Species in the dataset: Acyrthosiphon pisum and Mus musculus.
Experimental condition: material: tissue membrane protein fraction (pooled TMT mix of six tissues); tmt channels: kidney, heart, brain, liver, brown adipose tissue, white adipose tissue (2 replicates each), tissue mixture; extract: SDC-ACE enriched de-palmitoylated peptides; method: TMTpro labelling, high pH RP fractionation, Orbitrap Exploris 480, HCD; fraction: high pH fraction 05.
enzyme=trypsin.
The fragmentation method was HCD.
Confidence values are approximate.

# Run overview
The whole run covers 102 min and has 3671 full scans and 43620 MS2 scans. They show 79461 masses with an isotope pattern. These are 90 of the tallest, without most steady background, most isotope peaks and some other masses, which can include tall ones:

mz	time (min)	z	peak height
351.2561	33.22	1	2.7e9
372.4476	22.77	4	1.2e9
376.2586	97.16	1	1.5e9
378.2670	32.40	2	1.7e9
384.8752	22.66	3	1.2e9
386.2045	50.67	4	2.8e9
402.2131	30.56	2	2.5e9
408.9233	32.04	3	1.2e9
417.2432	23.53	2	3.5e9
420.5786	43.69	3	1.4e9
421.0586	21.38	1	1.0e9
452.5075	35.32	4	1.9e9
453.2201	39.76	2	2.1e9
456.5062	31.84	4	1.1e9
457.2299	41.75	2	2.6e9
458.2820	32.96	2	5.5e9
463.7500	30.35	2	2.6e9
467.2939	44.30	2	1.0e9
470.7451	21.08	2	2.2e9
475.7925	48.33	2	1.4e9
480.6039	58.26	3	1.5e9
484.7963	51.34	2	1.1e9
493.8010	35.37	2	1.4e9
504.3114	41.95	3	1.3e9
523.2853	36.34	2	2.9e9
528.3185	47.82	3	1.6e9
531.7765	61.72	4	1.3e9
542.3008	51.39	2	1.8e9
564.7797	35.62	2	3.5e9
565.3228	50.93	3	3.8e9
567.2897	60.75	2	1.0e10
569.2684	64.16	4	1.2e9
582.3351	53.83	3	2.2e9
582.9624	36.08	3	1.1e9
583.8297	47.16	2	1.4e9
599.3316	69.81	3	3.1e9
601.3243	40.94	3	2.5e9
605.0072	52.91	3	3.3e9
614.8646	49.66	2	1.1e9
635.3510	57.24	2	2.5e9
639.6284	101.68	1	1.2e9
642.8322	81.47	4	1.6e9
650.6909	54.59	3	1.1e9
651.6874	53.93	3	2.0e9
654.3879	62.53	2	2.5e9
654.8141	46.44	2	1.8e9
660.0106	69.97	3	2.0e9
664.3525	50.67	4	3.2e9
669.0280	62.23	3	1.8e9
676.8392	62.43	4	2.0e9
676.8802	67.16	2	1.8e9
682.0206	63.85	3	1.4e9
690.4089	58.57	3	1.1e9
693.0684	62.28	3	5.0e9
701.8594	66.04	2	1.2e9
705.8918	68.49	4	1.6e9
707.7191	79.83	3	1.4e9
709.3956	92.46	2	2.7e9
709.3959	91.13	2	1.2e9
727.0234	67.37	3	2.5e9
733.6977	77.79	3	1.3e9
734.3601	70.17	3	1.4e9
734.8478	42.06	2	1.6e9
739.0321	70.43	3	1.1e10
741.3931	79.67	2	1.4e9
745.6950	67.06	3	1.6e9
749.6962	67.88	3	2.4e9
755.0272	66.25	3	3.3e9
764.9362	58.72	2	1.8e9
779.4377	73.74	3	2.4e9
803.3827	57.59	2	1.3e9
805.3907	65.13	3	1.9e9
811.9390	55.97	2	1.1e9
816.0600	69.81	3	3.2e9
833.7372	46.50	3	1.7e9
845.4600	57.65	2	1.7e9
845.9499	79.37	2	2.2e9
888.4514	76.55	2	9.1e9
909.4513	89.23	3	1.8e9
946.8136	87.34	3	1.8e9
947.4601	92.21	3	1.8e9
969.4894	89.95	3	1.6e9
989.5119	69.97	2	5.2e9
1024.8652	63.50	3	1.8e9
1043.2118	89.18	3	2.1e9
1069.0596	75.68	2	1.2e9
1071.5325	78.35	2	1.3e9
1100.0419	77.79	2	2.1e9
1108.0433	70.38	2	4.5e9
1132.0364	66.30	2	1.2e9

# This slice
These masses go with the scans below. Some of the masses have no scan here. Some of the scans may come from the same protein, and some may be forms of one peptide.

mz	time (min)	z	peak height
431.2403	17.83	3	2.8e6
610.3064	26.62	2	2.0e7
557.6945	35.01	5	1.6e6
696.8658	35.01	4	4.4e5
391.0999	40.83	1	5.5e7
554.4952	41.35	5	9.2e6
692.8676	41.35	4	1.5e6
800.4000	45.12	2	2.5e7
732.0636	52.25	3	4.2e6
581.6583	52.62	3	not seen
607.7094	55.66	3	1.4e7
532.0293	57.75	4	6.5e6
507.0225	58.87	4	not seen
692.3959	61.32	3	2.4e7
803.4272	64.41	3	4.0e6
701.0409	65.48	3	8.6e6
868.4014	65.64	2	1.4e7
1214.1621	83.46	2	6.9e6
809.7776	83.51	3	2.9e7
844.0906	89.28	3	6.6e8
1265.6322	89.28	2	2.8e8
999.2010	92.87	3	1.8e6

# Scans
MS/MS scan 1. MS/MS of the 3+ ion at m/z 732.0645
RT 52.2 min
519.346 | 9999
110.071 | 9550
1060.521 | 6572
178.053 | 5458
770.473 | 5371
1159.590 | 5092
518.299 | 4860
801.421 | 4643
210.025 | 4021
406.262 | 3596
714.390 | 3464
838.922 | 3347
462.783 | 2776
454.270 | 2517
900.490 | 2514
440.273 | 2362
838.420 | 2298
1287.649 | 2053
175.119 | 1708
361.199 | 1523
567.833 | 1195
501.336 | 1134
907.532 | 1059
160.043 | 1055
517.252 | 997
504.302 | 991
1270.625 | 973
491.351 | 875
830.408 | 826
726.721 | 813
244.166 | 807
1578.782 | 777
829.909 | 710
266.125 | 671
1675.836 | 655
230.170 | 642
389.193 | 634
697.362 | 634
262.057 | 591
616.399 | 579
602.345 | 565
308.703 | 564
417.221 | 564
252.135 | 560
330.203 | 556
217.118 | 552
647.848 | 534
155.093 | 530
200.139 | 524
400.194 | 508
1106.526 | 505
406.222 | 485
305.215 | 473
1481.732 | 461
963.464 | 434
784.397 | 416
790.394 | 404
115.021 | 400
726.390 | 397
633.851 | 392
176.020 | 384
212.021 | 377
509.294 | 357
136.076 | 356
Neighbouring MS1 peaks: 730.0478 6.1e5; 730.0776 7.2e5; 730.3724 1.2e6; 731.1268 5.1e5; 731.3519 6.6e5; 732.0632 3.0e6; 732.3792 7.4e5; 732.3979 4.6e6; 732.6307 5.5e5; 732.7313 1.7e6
Ions assigned: 110.071: immonium H | 175.119: y1 | 252.135: internal PPG | 266.125: internal HQ | 305.215: cleaved tag | 389.193: internal PPGH | 400.194: y3-NH3 | 406.262: b1 | 417.221: y3 | 454.270: b6^2 | 491.351: a2 | 501.336: b2-H2O | 509.294: b7-H2O^2 | 517.252: internal PPGHQ | 518.299: b7^2 | 519.346: b2 | 567.833: b8^2 | 616.399: b3 | 647.848: b9^2 | 697.362: y6-NH3 | 714.390: y6 | 726.390: precursor-NH3^3 | 726.721: precursor-NH3^3 M+1 | 770.473: b5 | 784.397: y7-NH3 | 801.421: y7 | 829.909: y15-NH3^2 | 830.408: y15-NH3^2 M+1 | 838.420: y15^2 | 838.922: y15^2 M+1 | 900.490: y8 | 907.532: b6 | 1060.521: y9 | 1159.590: y10 | 1270.625: y11-NH3 | 1287.649: y11 | 1481.732: y13 | 1578.782: y14 | 1675.836: y15
Proposed peptide: (+304.21)-TIPPGHQVC(+57.02)VSPTVNQR (prob. 99%)
From: Lanosterol 14-alpha demethylase (Cyp51a1, Q8K0C4)

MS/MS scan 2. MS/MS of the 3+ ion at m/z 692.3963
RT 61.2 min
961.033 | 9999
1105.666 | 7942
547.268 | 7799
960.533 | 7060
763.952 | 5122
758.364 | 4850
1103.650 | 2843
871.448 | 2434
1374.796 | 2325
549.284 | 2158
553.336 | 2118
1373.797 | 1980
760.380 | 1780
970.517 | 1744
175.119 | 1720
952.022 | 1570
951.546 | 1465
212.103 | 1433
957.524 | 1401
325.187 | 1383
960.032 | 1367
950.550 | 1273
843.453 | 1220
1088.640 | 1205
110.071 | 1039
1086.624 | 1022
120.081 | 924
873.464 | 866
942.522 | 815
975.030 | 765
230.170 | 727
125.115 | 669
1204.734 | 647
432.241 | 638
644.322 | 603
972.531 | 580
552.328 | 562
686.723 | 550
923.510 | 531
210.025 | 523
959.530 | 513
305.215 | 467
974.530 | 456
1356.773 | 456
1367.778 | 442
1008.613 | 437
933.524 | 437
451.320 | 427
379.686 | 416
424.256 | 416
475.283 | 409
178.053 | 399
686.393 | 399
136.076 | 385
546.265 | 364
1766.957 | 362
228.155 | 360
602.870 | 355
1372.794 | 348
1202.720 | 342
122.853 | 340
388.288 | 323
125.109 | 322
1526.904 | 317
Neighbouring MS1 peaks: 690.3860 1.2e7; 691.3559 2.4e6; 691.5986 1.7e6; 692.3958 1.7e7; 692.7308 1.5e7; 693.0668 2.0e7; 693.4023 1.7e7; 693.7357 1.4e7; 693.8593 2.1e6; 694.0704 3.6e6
Ions assigned: none made
Proposed peptide: unassigned

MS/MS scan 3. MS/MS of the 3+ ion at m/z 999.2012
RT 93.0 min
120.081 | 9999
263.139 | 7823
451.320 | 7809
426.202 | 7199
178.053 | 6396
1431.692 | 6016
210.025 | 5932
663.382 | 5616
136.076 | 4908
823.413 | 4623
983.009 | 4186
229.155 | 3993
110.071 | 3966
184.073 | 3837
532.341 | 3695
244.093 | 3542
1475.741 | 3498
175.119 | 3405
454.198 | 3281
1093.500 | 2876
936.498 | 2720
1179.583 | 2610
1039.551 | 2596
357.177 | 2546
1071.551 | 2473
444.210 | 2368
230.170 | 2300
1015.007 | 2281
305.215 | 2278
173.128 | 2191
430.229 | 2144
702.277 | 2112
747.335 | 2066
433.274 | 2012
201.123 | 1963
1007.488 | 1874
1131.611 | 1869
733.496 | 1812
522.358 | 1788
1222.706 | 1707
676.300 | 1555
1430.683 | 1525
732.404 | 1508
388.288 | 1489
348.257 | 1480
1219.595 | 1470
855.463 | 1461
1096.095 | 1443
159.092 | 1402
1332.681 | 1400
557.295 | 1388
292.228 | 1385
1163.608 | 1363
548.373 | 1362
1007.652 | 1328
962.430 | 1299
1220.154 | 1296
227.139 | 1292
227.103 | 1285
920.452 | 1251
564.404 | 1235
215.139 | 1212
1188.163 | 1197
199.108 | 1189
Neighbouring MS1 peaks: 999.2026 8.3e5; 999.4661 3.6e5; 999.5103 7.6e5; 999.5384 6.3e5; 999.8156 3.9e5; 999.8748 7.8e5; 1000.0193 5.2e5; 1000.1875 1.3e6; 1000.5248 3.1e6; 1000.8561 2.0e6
Ions assigned: 173.128: a2 | 175.119: y1 | 201.123: b2 | 305.215: cleaved tag | 426.202: b4-H2O | 444.210: b4 | 557.295: b5 | 855.463: y12^2 | 983.009: y15-CH4SO^2 | 1007.652: y6 | 1015.007: y15^2 | 1039.551: y16-CH4SO^2 | 1071.551: y16^2 | 1131.611: y18-CH4SO^2 | 1163.608: y18^2 | 1220.154: y19^2
Proposed peptide: SLQDIIAILGM(+15.99)DELSEEDK(+304.21)LTVSR (prob. 90%)
From: ATP synthase F(1) complex catalytic subunit beta, mitochondrial (Atp5f1b, P56480)

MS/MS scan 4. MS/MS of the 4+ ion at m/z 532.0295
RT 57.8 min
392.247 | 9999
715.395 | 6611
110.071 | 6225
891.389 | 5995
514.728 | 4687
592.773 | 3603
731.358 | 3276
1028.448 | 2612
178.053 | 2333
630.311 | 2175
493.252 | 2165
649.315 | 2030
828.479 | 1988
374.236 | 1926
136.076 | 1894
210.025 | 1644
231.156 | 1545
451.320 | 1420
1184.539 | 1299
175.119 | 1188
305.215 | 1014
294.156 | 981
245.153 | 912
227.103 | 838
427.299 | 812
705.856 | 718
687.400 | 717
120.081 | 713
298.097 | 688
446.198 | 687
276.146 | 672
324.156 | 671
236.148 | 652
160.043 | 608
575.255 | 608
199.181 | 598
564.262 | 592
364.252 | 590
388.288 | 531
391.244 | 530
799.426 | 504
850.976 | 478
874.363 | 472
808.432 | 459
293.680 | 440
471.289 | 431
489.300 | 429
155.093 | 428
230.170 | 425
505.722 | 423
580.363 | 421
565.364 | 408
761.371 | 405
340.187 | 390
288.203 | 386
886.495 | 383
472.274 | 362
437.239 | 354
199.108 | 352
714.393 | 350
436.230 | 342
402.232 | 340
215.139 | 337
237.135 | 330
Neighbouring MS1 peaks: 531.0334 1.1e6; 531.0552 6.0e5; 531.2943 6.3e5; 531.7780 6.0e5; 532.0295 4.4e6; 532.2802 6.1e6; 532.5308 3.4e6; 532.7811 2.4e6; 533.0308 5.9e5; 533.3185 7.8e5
Ions assigned: 110.071: immonium H | 120.081: immonium F | 175.119: y1 | 199.108: internal PE-CO | 227.103: internal PE | 237.135: internal VH | 294.156: internal GVH | 298.097: internal HC(+57.02) | 305.215: cleaved tag | 324.156: internal PPE | 340.187: internal PEL | 364.252: a1 | 392.247: b1 | 436.230: y3 | 437.239: internal PPEL | 446.198: y7^2 | 471.289: b2-H2O | 489.300: b2 | 493.252: y4 | 505.722: y8-H2O^2 | 514.728: y8^2 | 564.262: y9^2 | 592.773: y10^2 | 630.311: y5 | 649.315: y11^2 | 687.400: a4 | 705.856: y12^2 | 715.395: b4 | 731.358: y6 | 761.371: y13-H2O^2 | 828.479: b5 | 874.363: y7-NH3 | 891.389: y7 | 1028.448: y8 | 1184.539: y10
Proposed peptide: (+304.21)-SPPELIGVHC(+57.02)THGFNR (prob. 99%)
From: mRNA-capping enzyme (Rngtt, O55236)

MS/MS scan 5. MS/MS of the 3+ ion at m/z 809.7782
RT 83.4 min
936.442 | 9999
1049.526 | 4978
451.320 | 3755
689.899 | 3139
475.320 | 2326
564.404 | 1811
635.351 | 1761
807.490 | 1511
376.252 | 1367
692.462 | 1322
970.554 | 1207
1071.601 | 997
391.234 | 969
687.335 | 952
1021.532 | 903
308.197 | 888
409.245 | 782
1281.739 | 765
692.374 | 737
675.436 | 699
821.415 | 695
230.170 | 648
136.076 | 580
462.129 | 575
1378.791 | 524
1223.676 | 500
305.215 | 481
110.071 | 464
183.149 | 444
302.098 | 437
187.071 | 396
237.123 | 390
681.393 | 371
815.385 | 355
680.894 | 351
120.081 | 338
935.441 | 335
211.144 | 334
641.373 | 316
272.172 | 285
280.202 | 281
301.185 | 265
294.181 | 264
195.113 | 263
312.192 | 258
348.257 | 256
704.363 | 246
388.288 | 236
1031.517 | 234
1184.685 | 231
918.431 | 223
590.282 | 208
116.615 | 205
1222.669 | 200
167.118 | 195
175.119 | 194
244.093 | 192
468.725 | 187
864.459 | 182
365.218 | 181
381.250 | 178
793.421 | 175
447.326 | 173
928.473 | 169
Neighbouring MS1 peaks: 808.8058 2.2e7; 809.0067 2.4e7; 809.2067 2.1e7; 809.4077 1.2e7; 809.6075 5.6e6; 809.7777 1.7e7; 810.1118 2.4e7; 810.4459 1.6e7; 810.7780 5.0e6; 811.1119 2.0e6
Ions assigned: 136.076: immonium Y | 167.118: internal PP-CO | 183.149: internal LP-CO | 187.071: internal GE | 195.113: internal PP | 211.144: internal LP | 244.093: internal DQ | 294.181: internal PLT-H2O | 302.098: internal GED | 305.215: cleaved tag | 308.197: internal LPP | 312.192: internal PLT | 348.257: a1 | 376.252: b1 | 409.245: internal PPLT | 447.326: a2 | 451.320: y1 | 462.129: internal C(+57.02)GED | 475.320: b2 | 564.404: y2 | 590.282: internal PLTYD | 635.351: b3 | 641.373: y8^2 | 675.436: y3-NH3 | 680.894: y9-H2O^2 | 681.393: y9-H2O^2 M+1 | 687.335: internal PPLTYD | 689.899: y9^2 | 692.374: b4 | 692.462: y3 | 793.421: a5 | 807.490: y4 | 821.415: b5 | 918.431: b6-H2O | 936.442: b6 | 970.554: y5 | 1021.532: a7 | 1031.517: b7-H2O | 1049.526: b7 | 1071.601: y6 | 1184.685: y7 | 1281.739: y8 | 1378.791: y9
Proposed peptide: (+304.21)-AVC(+57.02)GEDLPPLTYDQLK(+304.21) (prob. 99%)
From: Lanosterol 14-alpha demethylase (Cyp51a1, Q8K0C4)

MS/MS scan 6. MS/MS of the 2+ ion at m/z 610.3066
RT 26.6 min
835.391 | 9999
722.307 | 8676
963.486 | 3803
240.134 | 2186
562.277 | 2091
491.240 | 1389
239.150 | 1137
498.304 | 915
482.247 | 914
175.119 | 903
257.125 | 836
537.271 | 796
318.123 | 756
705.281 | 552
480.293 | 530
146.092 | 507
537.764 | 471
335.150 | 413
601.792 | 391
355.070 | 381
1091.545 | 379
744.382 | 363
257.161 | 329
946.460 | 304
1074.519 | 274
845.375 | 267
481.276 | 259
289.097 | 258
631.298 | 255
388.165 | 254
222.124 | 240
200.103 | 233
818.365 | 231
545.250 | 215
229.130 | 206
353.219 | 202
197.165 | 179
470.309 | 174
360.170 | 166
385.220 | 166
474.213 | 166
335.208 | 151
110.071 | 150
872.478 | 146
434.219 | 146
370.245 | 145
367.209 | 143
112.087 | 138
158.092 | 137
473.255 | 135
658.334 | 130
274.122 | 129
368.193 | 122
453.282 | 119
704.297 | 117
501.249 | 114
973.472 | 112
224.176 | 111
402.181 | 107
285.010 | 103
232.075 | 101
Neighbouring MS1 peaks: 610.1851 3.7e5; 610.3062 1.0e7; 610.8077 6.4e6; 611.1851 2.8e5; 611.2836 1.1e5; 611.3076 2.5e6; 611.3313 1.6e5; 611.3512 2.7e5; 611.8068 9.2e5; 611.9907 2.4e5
Ions assigned: 112.087: immonium R-NH3 | 158.092: y1-NH3 | 175.119: y1 | 257.125: b4-NH3^2 | 257.161: y2-NH3 | 434.219: y3 | 545.250: y4-NH3 | 562.277: y4 | 601.792: precursor-NH3^2 | 658.334: b5
Proposed peptide: (+42.01)-M(+15.99)IARQQC(+57.02)VR (prob. 40%)

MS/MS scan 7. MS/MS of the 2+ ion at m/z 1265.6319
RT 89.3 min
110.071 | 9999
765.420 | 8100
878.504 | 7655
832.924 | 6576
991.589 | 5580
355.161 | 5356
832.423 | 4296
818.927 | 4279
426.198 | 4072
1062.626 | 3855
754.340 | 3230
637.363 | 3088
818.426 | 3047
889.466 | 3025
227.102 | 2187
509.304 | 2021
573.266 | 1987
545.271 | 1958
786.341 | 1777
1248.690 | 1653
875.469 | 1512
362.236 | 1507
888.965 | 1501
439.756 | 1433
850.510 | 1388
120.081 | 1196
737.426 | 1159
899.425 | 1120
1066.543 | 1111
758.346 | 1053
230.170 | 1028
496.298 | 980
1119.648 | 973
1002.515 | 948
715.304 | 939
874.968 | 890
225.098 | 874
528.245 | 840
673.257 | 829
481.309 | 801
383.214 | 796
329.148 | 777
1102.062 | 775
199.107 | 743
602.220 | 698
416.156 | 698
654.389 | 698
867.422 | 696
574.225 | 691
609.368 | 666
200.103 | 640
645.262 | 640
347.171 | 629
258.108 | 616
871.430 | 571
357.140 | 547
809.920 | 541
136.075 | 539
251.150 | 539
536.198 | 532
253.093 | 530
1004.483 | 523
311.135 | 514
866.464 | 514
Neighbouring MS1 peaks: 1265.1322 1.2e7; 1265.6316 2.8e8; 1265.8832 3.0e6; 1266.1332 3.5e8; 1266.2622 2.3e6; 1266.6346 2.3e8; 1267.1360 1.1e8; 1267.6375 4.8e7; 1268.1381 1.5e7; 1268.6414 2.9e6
Ions assigned: 110.071: immonium H | 120.081: immonium F | 136.075: immonium Y | 199.107: internal PE-CO | 200.103: internal QA | 225.098: internal DH-CO | 227.102: internal PE | 251.150: internal HL | 253.093: internal DH | 258.108: internal EQ | 329.148: y2 | 347.171: internal QAF | 355.161: internal PEQ | 362.236: b1 | 416.156: internal YDH | 426.198: internal PEQA | 481.309: a2 | 509.304: b2 | 528.245: y4 | 573.266: internal PEQAF | 609.368: a3 | 637.363: b3 | 737.426: a4 | 754.340: y6 | 765.420: b4 | 832.423: b12^2 | 832.924: b12^2 M+1 | 850.510: a5 | 867.422: y7 | 878.504: b5 | 888.965: b13^2 | 889.466: b13^2 M+1 | 991.589: b6 | 1004.483: y8 | 1062.626: b7 | 1119.648: b8 | 1248.690: b9
Proposed peptide: (+304.21)-GFQQILAGEYDHLPEQAFY (prob. 99%)
From: ATP synthase F(1) complex catalytic subunit beta, mitochondrial (Atp5f1b, P56480)

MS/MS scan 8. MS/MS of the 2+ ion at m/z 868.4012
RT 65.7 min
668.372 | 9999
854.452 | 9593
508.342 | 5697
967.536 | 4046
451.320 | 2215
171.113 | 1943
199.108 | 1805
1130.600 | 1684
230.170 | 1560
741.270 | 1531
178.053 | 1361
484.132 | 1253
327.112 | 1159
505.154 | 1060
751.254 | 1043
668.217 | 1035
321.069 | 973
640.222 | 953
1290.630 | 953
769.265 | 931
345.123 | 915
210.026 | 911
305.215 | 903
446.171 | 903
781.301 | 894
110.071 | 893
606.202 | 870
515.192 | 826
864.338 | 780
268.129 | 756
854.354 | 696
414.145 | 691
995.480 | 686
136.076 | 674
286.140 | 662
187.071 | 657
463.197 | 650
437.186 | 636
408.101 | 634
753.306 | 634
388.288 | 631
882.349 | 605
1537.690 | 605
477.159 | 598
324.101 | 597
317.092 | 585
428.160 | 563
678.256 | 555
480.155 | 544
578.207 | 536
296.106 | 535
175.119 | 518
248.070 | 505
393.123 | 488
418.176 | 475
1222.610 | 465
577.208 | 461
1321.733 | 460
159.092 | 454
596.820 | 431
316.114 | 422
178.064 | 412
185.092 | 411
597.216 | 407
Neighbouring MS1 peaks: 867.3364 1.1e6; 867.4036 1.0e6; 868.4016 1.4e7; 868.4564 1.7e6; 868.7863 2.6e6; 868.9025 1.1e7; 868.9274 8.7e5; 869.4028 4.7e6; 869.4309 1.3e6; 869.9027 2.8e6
Ions assigned: 136.076: immonium Y | 159.092: immonium W | 171.113: a2 | 185.092: internal PS | 199.108: b2 | 248.070: internal SC(+57.02) | 268.129: b3-H2O | 286.140: b3 | 296.106: internal C(+57.02)Y-CO | 305.215: cleaved tag | 321.069: internal C(+57.02)C(+57.02) | 324.101: internal C(+57.02)Y | 327.112: internal PSC(+57.02)-H2O | 345.123: internal PSC(+57.02) | 408.101: internal SC(+57.02)C(+57.02) | 418.176: a4 | 428.160: b4-H2O | 437.186: internal C(+57.02)YL | 446.171: b4 | 451.320: y1 | 484.132: internal C(+57.02)C(+57.02)Y | 505.154: internal PSC(+57.02)C(+57.02) | 508.342: y2 | 578.207: a5 | 597.216: internal C(+57.02)C(+57.02)YL | 606.202: b5 | 668.217: internal PSC(+57.02)C(+57.02)Y | 668.372: y3 | 741.270: a6 | 751.254: b6-H2O | 769.265: b6 | 781.301: internal PSC(+57.02)C(+57.02)YL | 854.354: a7 | 854.452: y4 | 864.338: b7-H2O | 882.349: b7 | 967.536: y5 | 1130.600: y6 | 1290.630: y7 | 1537.690: y9
Proposed peptide: TPSC(+57.02)C(+57.02)YLWC(+57.02)GK(+304.21) (prob. 99%)
From: Villin-1 (Vil1, Q62468)

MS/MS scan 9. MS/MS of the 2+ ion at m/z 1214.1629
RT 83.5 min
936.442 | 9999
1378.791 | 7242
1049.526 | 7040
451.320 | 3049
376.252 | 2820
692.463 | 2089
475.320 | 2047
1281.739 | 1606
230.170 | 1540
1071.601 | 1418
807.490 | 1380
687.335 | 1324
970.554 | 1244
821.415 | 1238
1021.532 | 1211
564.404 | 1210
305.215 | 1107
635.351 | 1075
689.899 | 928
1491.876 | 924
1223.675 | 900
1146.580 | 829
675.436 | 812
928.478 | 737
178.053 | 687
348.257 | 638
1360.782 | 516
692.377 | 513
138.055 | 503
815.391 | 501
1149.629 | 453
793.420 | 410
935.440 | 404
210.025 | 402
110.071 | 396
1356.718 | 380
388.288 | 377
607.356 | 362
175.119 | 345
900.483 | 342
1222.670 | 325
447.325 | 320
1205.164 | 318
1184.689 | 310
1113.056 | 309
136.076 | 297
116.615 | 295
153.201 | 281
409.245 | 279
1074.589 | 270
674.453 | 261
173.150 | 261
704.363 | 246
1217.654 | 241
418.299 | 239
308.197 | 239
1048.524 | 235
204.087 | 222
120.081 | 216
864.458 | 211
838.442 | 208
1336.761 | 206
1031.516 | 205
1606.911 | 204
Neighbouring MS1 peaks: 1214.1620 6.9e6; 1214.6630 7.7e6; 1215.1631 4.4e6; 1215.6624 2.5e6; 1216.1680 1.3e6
Same neutral mass as scan 5, at another charge and at about the same time. Shared peaks include that scan's y3, y4, y5, y6, y7, y8, y9 and y9^2.
Ions assigned: 136.076: immonium Y | 305.215: cleaved tag | 308.197: internal LPP | 348.257: a1 | 376.252: b1 | 409.245: internal PPLT | 447.325: a2 | 451.320: y1 | 475.320: b2 | 564.404: y2 | 607.356: a3 | 635.351: b3 | 674.453: y3-H2O | 675.436: y3-NH3 | 687.335: internal PPLTYD | 689.899: y9^2 | 692.377: b4 | 692.463: y3 | 793.420: a5 | 807.490: y4 | 821.415: b5 | 936.442: b6 | 970.554: y5 | 1021.532: a7 | 1031.516: b7-H2O | 1049.526: b7 | 1071.601: y6 | 1146.580: b8 | 1184.689: y7 | 1205.164: precursor-H2O^2 | 1281.739: y8 | 1356.718: b10 | 1360.782: y9-H2O | 1378.791: y9 | 1491.876: y10 | 1606.911: y11
Proposed peptide: (+304.21)-AVC(+57.02)GEDLPPLTYDQLK(+304.21) (prob. 99%)
From: Lanosterol 14-alpha demethylase (Cyp51a1, Q8K0C4)

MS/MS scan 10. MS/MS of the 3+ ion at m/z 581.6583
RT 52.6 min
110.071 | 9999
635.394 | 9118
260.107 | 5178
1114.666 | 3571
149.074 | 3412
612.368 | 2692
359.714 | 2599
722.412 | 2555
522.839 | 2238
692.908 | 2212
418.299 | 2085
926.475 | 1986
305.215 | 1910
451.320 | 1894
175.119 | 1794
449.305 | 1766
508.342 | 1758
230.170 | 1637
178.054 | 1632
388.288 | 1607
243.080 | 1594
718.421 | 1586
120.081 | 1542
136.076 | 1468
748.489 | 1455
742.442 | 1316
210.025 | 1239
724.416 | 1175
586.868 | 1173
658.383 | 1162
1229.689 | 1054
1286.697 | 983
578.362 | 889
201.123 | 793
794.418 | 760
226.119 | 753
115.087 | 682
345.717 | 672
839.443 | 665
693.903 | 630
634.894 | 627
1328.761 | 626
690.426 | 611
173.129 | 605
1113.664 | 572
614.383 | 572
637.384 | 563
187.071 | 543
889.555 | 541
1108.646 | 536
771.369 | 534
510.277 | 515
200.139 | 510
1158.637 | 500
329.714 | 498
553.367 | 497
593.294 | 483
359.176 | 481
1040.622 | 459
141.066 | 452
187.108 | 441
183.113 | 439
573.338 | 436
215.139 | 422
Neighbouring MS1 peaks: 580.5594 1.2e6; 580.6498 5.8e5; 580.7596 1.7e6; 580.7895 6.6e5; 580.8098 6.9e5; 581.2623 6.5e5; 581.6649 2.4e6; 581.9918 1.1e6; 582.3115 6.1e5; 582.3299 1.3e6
Ions assigned: 110.071: immonium H | 136.076: immonium Y | 305.215: cleaved tag | 359.714: b3^2 | 418.299: b1 | 451.320: y1 | 508.342: y2 | 510.277: b6^2 | 553.367: a2 | 637.384: y3 | 690.426: a3 | 718.421: b3 | 724.416: y4 | 839.443: y5 | 926.475: y6
Proposed peptide: (+304.21)-LYHVSDSEGK(+304.21) (prob. 99%)
From: Villin-1 (Vil1, Q62468)

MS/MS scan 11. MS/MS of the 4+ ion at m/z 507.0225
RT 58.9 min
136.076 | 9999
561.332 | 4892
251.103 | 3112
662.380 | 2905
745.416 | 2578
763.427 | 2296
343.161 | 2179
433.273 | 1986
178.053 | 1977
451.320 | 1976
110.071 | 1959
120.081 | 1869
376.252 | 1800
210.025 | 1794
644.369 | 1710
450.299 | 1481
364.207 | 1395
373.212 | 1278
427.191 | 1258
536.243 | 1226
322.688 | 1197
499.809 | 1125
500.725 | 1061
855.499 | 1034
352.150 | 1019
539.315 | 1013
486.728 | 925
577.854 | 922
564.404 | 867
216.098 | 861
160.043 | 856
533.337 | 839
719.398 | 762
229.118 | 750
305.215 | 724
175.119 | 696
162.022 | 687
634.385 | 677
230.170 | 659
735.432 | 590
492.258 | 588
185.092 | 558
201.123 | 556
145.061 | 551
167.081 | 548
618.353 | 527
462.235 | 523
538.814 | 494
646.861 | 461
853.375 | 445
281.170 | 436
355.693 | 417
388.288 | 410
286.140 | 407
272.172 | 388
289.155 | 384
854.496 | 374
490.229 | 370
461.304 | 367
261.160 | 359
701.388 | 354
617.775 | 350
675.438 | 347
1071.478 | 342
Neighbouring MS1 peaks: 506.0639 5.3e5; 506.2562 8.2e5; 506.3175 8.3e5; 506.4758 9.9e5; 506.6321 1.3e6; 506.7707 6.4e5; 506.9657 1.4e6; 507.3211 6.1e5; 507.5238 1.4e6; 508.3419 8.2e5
Ions assigned: 110.071: immonium H | 120.081: immonium F | 136.076: immonium Y | 185.092: b4^3 | 286.140: internal VGE | 305.215: cleaved tag | 427.191: b7^2 | 451.320: y1 | 462.235: internal AYVQ | 500.725: b8^2 | 536.243: b9^2 | 564.404: y2 | 617.775: b10^2 | 675.438: y3-NH3 | 853.375: b7 | 1071.478: b9
Proposed peptide: HRC(+57.02)VGENFAYVQIK(+304.21) (prob. 90%)
From: Lanosterol 14-alpha demethylase (Cyp51a1, Q8K0C4)

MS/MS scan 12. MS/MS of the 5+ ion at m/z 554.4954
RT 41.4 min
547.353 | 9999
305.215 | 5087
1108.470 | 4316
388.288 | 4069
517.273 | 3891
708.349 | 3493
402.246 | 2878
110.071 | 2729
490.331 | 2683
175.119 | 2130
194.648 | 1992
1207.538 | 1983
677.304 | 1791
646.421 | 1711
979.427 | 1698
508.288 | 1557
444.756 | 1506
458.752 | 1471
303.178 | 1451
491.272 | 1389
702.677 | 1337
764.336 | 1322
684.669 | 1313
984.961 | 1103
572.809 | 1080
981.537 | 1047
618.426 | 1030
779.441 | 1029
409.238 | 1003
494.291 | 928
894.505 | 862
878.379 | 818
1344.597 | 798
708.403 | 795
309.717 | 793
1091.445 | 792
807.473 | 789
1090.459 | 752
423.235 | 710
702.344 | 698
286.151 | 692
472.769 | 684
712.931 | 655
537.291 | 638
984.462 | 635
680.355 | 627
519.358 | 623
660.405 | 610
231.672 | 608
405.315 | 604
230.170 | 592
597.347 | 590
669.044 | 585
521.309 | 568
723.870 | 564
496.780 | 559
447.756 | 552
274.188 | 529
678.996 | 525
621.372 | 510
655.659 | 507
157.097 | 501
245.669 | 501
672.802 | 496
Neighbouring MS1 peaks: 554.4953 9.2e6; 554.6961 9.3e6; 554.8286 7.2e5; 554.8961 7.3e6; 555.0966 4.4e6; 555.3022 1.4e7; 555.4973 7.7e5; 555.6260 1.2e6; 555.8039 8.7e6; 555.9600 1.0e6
Ions assigned: 110.071: immonium H | 157.097: internal GV | 175.119: y1 | 245.669: b2^2 | 286.151: y2-NH3 | 303.178: y2 | 305.215: cleaved tag | 402.246: y3 | 405.315: a1 | 490.331: b2 | 496.780: b8^2 | 517.273: y4 | 519.358: a3 | 521.309: b10^3 | 547.353: b3 | 597.347: b12^3 | 618.426: a4 | 621.372: internal GMK(+304.21) | 646.421: b4 | 655.659: y14^3 | 669.044: b14^3 | 672.802: y11^2 | 677.304: y5 | 684.669: y15^3 | 708.349: y16^3 | 708.403: internal SGMK(+304.21) | 712.931: b9^2 | 764.336: y6 | 878.379: y7 | 979.427: y8 | 1090.459: y9-H2O | 1091.445: y9-NH3 | 1108.470: y9 | 1207.538: y10 | 1344.597: y11
Proposed peptide: K(+304.21)GGVASGMK(+304.21)HVETNSC(+57.02)DVQR (prob. 90%) / (+304.21)-KGGVASGMK(+304.21)HVETNSC(+57.02)DVQR (prob. 10%)
From: Villin-1 (Vil1, Q62468)

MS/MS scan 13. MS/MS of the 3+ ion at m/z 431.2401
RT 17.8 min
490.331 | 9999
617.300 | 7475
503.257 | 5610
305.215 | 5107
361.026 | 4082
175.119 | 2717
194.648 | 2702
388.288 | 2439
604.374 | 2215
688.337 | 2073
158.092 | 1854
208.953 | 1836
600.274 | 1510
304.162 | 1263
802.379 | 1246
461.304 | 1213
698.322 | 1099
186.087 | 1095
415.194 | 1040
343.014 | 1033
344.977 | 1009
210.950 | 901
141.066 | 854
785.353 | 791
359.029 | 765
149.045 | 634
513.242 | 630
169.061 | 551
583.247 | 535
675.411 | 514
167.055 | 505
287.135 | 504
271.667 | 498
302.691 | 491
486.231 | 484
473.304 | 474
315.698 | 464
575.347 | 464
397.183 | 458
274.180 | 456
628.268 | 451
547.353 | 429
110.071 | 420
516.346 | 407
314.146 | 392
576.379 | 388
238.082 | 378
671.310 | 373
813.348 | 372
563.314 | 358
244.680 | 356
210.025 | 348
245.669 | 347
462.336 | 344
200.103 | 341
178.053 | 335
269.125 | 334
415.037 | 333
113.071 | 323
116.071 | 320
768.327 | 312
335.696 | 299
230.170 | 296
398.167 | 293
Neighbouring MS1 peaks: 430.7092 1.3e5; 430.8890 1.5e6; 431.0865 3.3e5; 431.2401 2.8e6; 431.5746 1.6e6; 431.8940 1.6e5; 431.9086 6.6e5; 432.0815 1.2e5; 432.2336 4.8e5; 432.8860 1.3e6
Ions assigned: 158.092: y1-NH3 | 175.119: y1 | 186.087: internal NA | 200.103: internal AQ | 245.669: b2^2 | 287.135: y2-NH3 | 302.691: b3^2 | 304.162: y2 | 305.215: cleaved tag | 314.146: internal NAQ | 415.194: y3-NH3 | 462.336: a2 | 473.304: b2-NH3 | 486.231: y4-NH3 | 490.331: b2 | 503.257: y4 | 547.353: internal K(+304.21)N | 576.379: a3 | 600.274: y5-NH3 | 604.374: b3 | 617.300: y5 | 671.310: y6-NH3 | 675.411: b4 | 688.337: y6 | 785.353: y7-NH3 | 802.379: y7
Proposed peptide: GK(+304.21)NANAQER (prob. 99%)
From: Villin-1 (Vil1, Q62468)

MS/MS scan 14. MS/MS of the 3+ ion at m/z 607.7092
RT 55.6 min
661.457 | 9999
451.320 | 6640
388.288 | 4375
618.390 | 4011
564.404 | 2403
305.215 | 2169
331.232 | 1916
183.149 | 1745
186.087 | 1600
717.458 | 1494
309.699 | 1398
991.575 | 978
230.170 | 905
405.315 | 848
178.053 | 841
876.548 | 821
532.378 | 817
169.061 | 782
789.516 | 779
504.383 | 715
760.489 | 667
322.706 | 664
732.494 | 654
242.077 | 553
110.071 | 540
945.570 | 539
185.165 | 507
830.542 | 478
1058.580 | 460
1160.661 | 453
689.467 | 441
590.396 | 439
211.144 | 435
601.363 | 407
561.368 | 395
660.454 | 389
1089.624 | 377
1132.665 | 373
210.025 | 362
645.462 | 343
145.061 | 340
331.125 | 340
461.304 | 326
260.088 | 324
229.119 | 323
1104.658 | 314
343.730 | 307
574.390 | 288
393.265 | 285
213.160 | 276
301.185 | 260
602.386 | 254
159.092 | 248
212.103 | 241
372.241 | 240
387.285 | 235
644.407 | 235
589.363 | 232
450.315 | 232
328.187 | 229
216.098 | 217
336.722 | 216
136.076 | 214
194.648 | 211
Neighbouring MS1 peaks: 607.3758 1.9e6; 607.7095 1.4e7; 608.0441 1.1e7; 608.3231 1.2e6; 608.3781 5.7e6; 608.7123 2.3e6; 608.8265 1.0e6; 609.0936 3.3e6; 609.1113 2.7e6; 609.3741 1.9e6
Ions assigned: 145.061: internal SG | 169.061: b2-NH3 | 183.149: internal PI-CO | 185.165: internal VL-CO | 186.087: b2 | 211.144: internal PI | 213.160: internal VL | 216.098: internal SGA | 229.119: internal LD | 242.077: internal DSG-H2O | 260.088: internal DSG | 301.185: b3-NH3^2 | 305.215: cleaved tag | 309.699: b3^2 | 328.187: internal VLD | 331.125: internal DSGA | 331.232: y3^2 | 451.320: y1 | 504.383: internal K(+304.21)V-CO | 532.378: internal K(+304.21)V | 561.368: internal QK(+304.21) | 564.404: y2 | 590.396: a3 | 601.363: b3-NH3 | 618.390: b3 | 645.462: internal K(+304.21)VL | 661.457: y3 | 689.467: a4 | 717.458: b4 | 732.494: y4 | 760.489: internal K(+304.21)VLD | 789.516: y5 | 830.542: b5 | 876.548: y6 | 945.570: b6 | 991.575: y7 | 1089.624: b8 | 1104.658: y8 | 1132.665: a9 | 1160.661: b9
Proposed peptide: GQK(+304.21)VLDSGAPIK(+304.21) (prob. 99%)
From: ATP synthase F(1) complex catalytic subunit beta, mitochondrial (Atp5f1b, P56480)

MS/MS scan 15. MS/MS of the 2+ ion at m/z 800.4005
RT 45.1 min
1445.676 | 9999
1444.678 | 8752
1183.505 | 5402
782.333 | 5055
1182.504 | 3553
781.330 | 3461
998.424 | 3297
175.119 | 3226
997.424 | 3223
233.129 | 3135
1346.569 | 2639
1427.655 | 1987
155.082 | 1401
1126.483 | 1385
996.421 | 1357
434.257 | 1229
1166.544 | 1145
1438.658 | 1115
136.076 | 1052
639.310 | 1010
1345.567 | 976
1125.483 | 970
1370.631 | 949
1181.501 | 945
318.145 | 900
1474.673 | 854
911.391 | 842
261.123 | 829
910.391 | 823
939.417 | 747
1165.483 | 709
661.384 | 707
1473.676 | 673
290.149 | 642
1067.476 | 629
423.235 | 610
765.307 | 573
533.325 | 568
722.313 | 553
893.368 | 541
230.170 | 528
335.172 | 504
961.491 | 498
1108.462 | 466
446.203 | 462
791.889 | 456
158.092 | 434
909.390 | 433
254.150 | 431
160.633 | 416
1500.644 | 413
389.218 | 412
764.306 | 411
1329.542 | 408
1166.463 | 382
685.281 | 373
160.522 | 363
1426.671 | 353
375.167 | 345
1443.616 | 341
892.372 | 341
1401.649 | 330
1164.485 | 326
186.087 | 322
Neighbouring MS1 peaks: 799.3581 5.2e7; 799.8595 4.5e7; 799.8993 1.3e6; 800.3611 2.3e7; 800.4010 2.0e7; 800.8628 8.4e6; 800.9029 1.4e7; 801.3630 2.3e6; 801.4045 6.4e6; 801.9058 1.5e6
Ions assigned: 158.092: y1-NH3 | 175.119: y1 | 423.235: y3 | 434.257: b1 | 533.325: b2 | 639.310: y5 | 661.384: b3 | 791.889: precursor-NH3^2 | 939.417: y8 | 961.491: b6 | 1067.476: y9 | 1166.544: y10
Proposed peptide: (+304.21)-EVQGNESETFR (prob. 90%)
From: Villin-1 (Vil1, Q62468)

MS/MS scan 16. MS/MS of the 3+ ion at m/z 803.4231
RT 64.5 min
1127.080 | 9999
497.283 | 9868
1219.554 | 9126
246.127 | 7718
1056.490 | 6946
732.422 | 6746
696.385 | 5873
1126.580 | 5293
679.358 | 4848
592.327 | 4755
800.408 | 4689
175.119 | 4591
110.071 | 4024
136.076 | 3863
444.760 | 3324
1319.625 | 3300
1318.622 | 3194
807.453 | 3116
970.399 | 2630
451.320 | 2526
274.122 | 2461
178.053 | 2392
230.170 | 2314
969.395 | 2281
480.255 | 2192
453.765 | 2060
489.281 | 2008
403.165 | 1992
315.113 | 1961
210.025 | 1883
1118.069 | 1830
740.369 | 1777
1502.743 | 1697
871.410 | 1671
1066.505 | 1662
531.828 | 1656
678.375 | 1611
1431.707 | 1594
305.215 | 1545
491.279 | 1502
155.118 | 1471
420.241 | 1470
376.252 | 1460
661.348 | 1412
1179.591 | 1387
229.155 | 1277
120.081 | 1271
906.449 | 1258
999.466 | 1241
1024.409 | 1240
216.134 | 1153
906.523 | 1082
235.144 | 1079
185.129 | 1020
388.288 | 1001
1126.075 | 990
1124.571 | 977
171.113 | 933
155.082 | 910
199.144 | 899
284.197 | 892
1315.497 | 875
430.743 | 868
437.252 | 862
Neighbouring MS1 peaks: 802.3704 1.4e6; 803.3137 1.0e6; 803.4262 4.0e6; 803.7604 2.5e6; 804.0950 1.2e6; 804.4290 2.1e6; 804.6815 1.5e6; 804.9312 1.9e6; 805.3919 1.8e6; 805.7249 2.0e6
Ions assigned: 136.076: immonium Y | 175.119: y1 | 284.197: internal VAL | 305.215: cleaved tag | 444.760: b6-H2O^2 | 453.765: b6^2 | 480.255: y5-NH3 | 489.281: b7^2 | 497.283: y5 | 740.369: y7 | 807.453: b5 | 871.410: y8 | 906.523: b6 | 999.466: y9 | 1056.490: y10 | 1219.554: y11 | 1318.622: y12 | 1319.625: y12 M+1 | 1431.707: y13 | 1502.743: y14
Proposed peptide: DATSK(+304.21)VALVYGQMNEPPGAR (prob. 99%)
From: ATP synthase F(1) complex catalytic subunit beta, mitochondrial (Atp5f1b, P56480)

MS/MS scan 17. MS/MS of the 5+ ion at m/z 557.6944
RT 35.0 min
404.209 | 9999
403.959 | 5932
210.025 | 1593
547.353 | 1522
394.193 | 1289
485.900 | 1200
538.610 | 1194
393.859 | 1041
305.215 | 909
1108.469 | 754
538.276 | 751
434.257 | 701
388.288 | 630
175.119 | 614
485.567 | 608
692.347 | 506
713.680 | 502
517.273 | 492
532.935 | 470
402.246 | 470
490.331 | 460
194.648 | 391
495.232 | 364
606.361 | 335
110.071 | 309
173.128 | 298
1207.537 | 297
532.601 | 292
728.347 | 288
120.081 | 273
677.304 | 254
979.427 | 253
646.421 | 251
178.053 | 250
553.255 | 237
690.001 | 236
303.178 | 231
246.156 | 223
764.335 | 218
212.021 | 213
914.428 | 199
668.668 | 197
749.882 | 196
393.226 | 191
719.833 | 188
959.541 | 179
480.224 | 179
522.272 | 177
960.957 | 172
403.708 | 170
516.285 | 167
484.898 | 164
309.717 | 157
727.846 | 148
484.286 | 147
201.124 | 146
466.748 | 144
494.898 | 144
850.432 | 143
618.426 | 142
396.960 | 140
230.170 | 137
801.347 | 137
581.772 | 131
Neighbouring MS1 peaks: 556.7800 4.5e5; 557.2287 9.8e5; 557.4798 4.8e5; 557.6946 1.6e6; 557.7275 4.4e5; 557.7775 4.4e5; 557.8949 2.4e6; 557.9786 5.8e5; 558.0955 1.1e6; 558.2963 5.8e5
Relative to scan 12, this peptide measures about 15.99 Da heavier. Shared peaks include scan 12's y2, y3, y4, y5, y6, y8, y9 and y10. Moved by the same mass, divided by the ion's charge: that scan's y15^3 to 690.001, y16^3 to 713.680.
Ions assigned: 110.071: immonium H | 175.119: y1 | 303.178: y2 | 305.215: cleaved tag | 402.246: y3 | 490.331: b2 | 517.273: y4 | 547.353: b3 | 618.426: a4 | 646.421: b4 | 677.304: y5 | 690.001: y15^3 | 713.680: y16^3 | 764.335: y6 | 979.427: y8 | 1108.469: y9 | 1207.537: y10
Proposed peptide: K(+304.21)GGVASGM(+15.99)K(+304.21)HVETNSC(+57.02)DVQR (prob. 95%)
From: Villin-1 (Vil1, Q62468)

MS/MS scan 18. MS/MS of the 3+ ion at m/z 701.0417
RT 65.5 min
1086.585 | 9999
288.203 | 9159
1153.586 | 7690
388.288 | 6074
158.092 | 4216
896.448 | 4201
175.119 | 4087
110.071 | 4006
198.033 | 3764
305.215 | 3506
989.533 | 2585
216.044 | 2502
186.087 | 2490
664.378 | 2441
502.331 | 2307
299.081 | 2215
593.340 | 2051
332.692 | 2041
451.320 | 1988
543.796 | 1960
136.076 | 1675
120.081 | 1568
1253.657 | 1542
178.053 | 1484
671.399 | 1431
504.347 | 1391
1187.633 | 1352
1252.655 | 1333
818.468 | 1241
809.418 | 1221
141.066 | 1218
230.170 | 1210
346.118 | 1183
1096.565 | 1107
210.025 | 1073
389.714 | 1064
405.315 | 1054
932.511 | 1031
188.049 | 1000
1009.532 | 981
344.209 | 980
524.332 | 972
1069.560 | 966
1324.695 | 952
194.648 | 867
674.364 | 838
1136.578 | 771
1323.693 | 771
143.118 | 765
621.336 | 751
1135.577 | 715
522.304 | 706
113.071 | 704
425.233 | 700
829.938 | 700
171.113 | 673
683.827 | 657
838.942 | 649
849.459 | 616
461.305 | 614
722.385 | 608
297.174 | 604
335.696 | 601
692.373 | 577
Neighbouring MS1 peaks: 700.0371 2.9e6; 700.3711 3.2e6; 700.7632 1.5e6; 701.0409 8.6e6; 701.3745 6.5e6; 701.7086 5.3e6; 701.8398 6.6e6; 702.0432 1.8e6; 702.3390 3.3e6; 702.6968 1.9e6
Ions assigned: 120.081: immonium F | 158.092: a2 | 175.119: y1 | 186.087: b2 | 288.203: y2 | 305.215: cleaved tag | 346.118: b3 | 389.714: b4^2 | 425.233: b5^2 | 621.336: y5 | 664.378: internal AC(+57.02)K(+304.21) | 722.385: y6 | 809.418: y7 | 849.459: b5 | 896.448: y8 | 1009.532: y9 | 1096.565: y10 | 1135.577: y11-H2O | 1136.578: y11-H2O M+1 | 1153.586: y11 | 1252.655: y12 | 1253.657: y12 M+1 | 1323.693: y13 | 1324.695: y13 M+1
Proposed peptide: NAC(+57.02)K(+304.21)AVGSISSTAFDIR (prob. 99%)
From: Clustered mitochondria protein homolog (Cluh, Q5SW19)

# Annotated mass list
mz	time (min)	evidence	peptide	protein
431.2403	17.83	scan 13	GK(+304.21)NANAQER	Vil1
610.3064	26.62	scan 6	(+42.01)-M(+15.99)IARQQC(+57.02)VR (only a guess)	-
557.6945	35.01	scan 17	K(+304.21)GGVASGM(+15.99)K(+304.21)HVETNSC(+57.02)DVQR	Vil1
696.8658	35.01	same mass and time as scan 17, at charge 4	K(+304.21)GGVASGM(+15.99)K(+304.21)HVETNSC(+57.02)DVQR	Vil1
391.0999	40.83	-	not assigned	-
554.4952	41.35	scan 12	K(+304.21)GGVASGMK(+304.21)HVETNSC(+57.02)DVQR (site uncertain)	Vil1
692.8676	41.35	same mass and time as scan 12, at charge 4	K(+304.21)GGVASGMK(+304.21)HVETNSC(+57.02)DVQR (site uncertain)	Vil1
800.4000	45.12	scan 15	(+304.21)-EVQGNESETFR	Vil1
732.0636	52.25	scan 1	(+304.21)-TIPPGHQVC(+57.02)VSPTVNQR	Cyp51a1
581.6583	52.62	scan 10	(+304.21)-LYHVSDSEGK(+304.21)	Vil1
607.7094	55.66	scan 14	GQK(+304.21)VLDSGAPIK(+304.21)	Atp5f1b
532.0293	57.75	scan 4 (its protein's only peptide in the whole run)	(+304.21)-SPPELIGVHC(+57.02)THGFNR	Rngtt (rests on one peptide)
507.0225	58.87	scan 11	HRC(+57.02)VGENFAYVQIK(+304.21)	Cyp51a1
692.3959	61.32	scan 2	not assigned	-
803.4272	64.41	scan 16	DATSK(+304.21)VALVYGQMNEPPGAR	Atp5f1b
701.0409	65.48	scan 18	NAC(+57.02)K(+304.21)AVGSISSTAFDIR	Cluh
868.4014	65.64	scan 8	TPSC(+57.02)C(+57.02)YLWC(+57.02)GK(+304.21)	Vil1
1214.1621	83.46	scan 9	(+304.21)-AVC(+57.02)GEDLPPLTYDQLK(+304.21)	Cyp51a1
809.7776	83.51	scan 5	(+304.21)-AVC(+57.02)GEDLPPLTYDQLK(+304.21)	Cyp51a1
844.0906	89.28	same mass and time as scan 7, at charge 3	(+304.21)-GFQQILAGEYDHLPEQAFY	Atp5f1b
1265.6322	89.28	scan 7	(+304.21)-GFQQILAGEYDHLPEQAFY	Atp5f1b
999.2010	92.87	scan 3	SLQDIIAILGM(+15.99)DELSEEDK(+304.21)LTVSR	Atp5f1b

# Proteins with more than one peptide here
- Scans 1, 5, 9 and 11: 3 peptides of Lanosterol 14-alpha demethylase (Cyp51a1, Q8K0C4). These scans cover residues 343-358, 394-410 and 447-460 of its 503 residues.
- Scans 3, 7, 14 and 16: 4 peptides of ATP synthase F(1) complex catalytic subunit beta, mitochondrial (Atp5f1b, P56480). These scans cover residues 122-133, 260-279, 433-456 and 490-508 of its 529 residues.
- Scans 8, 10, 12, 13, 15 and 17: 5 peptides of Villin-1 (Vil1, Q62468). These scans cover residues 98-108, 119-138, 255-264, 300-308 and 550-560 of its 827 residues.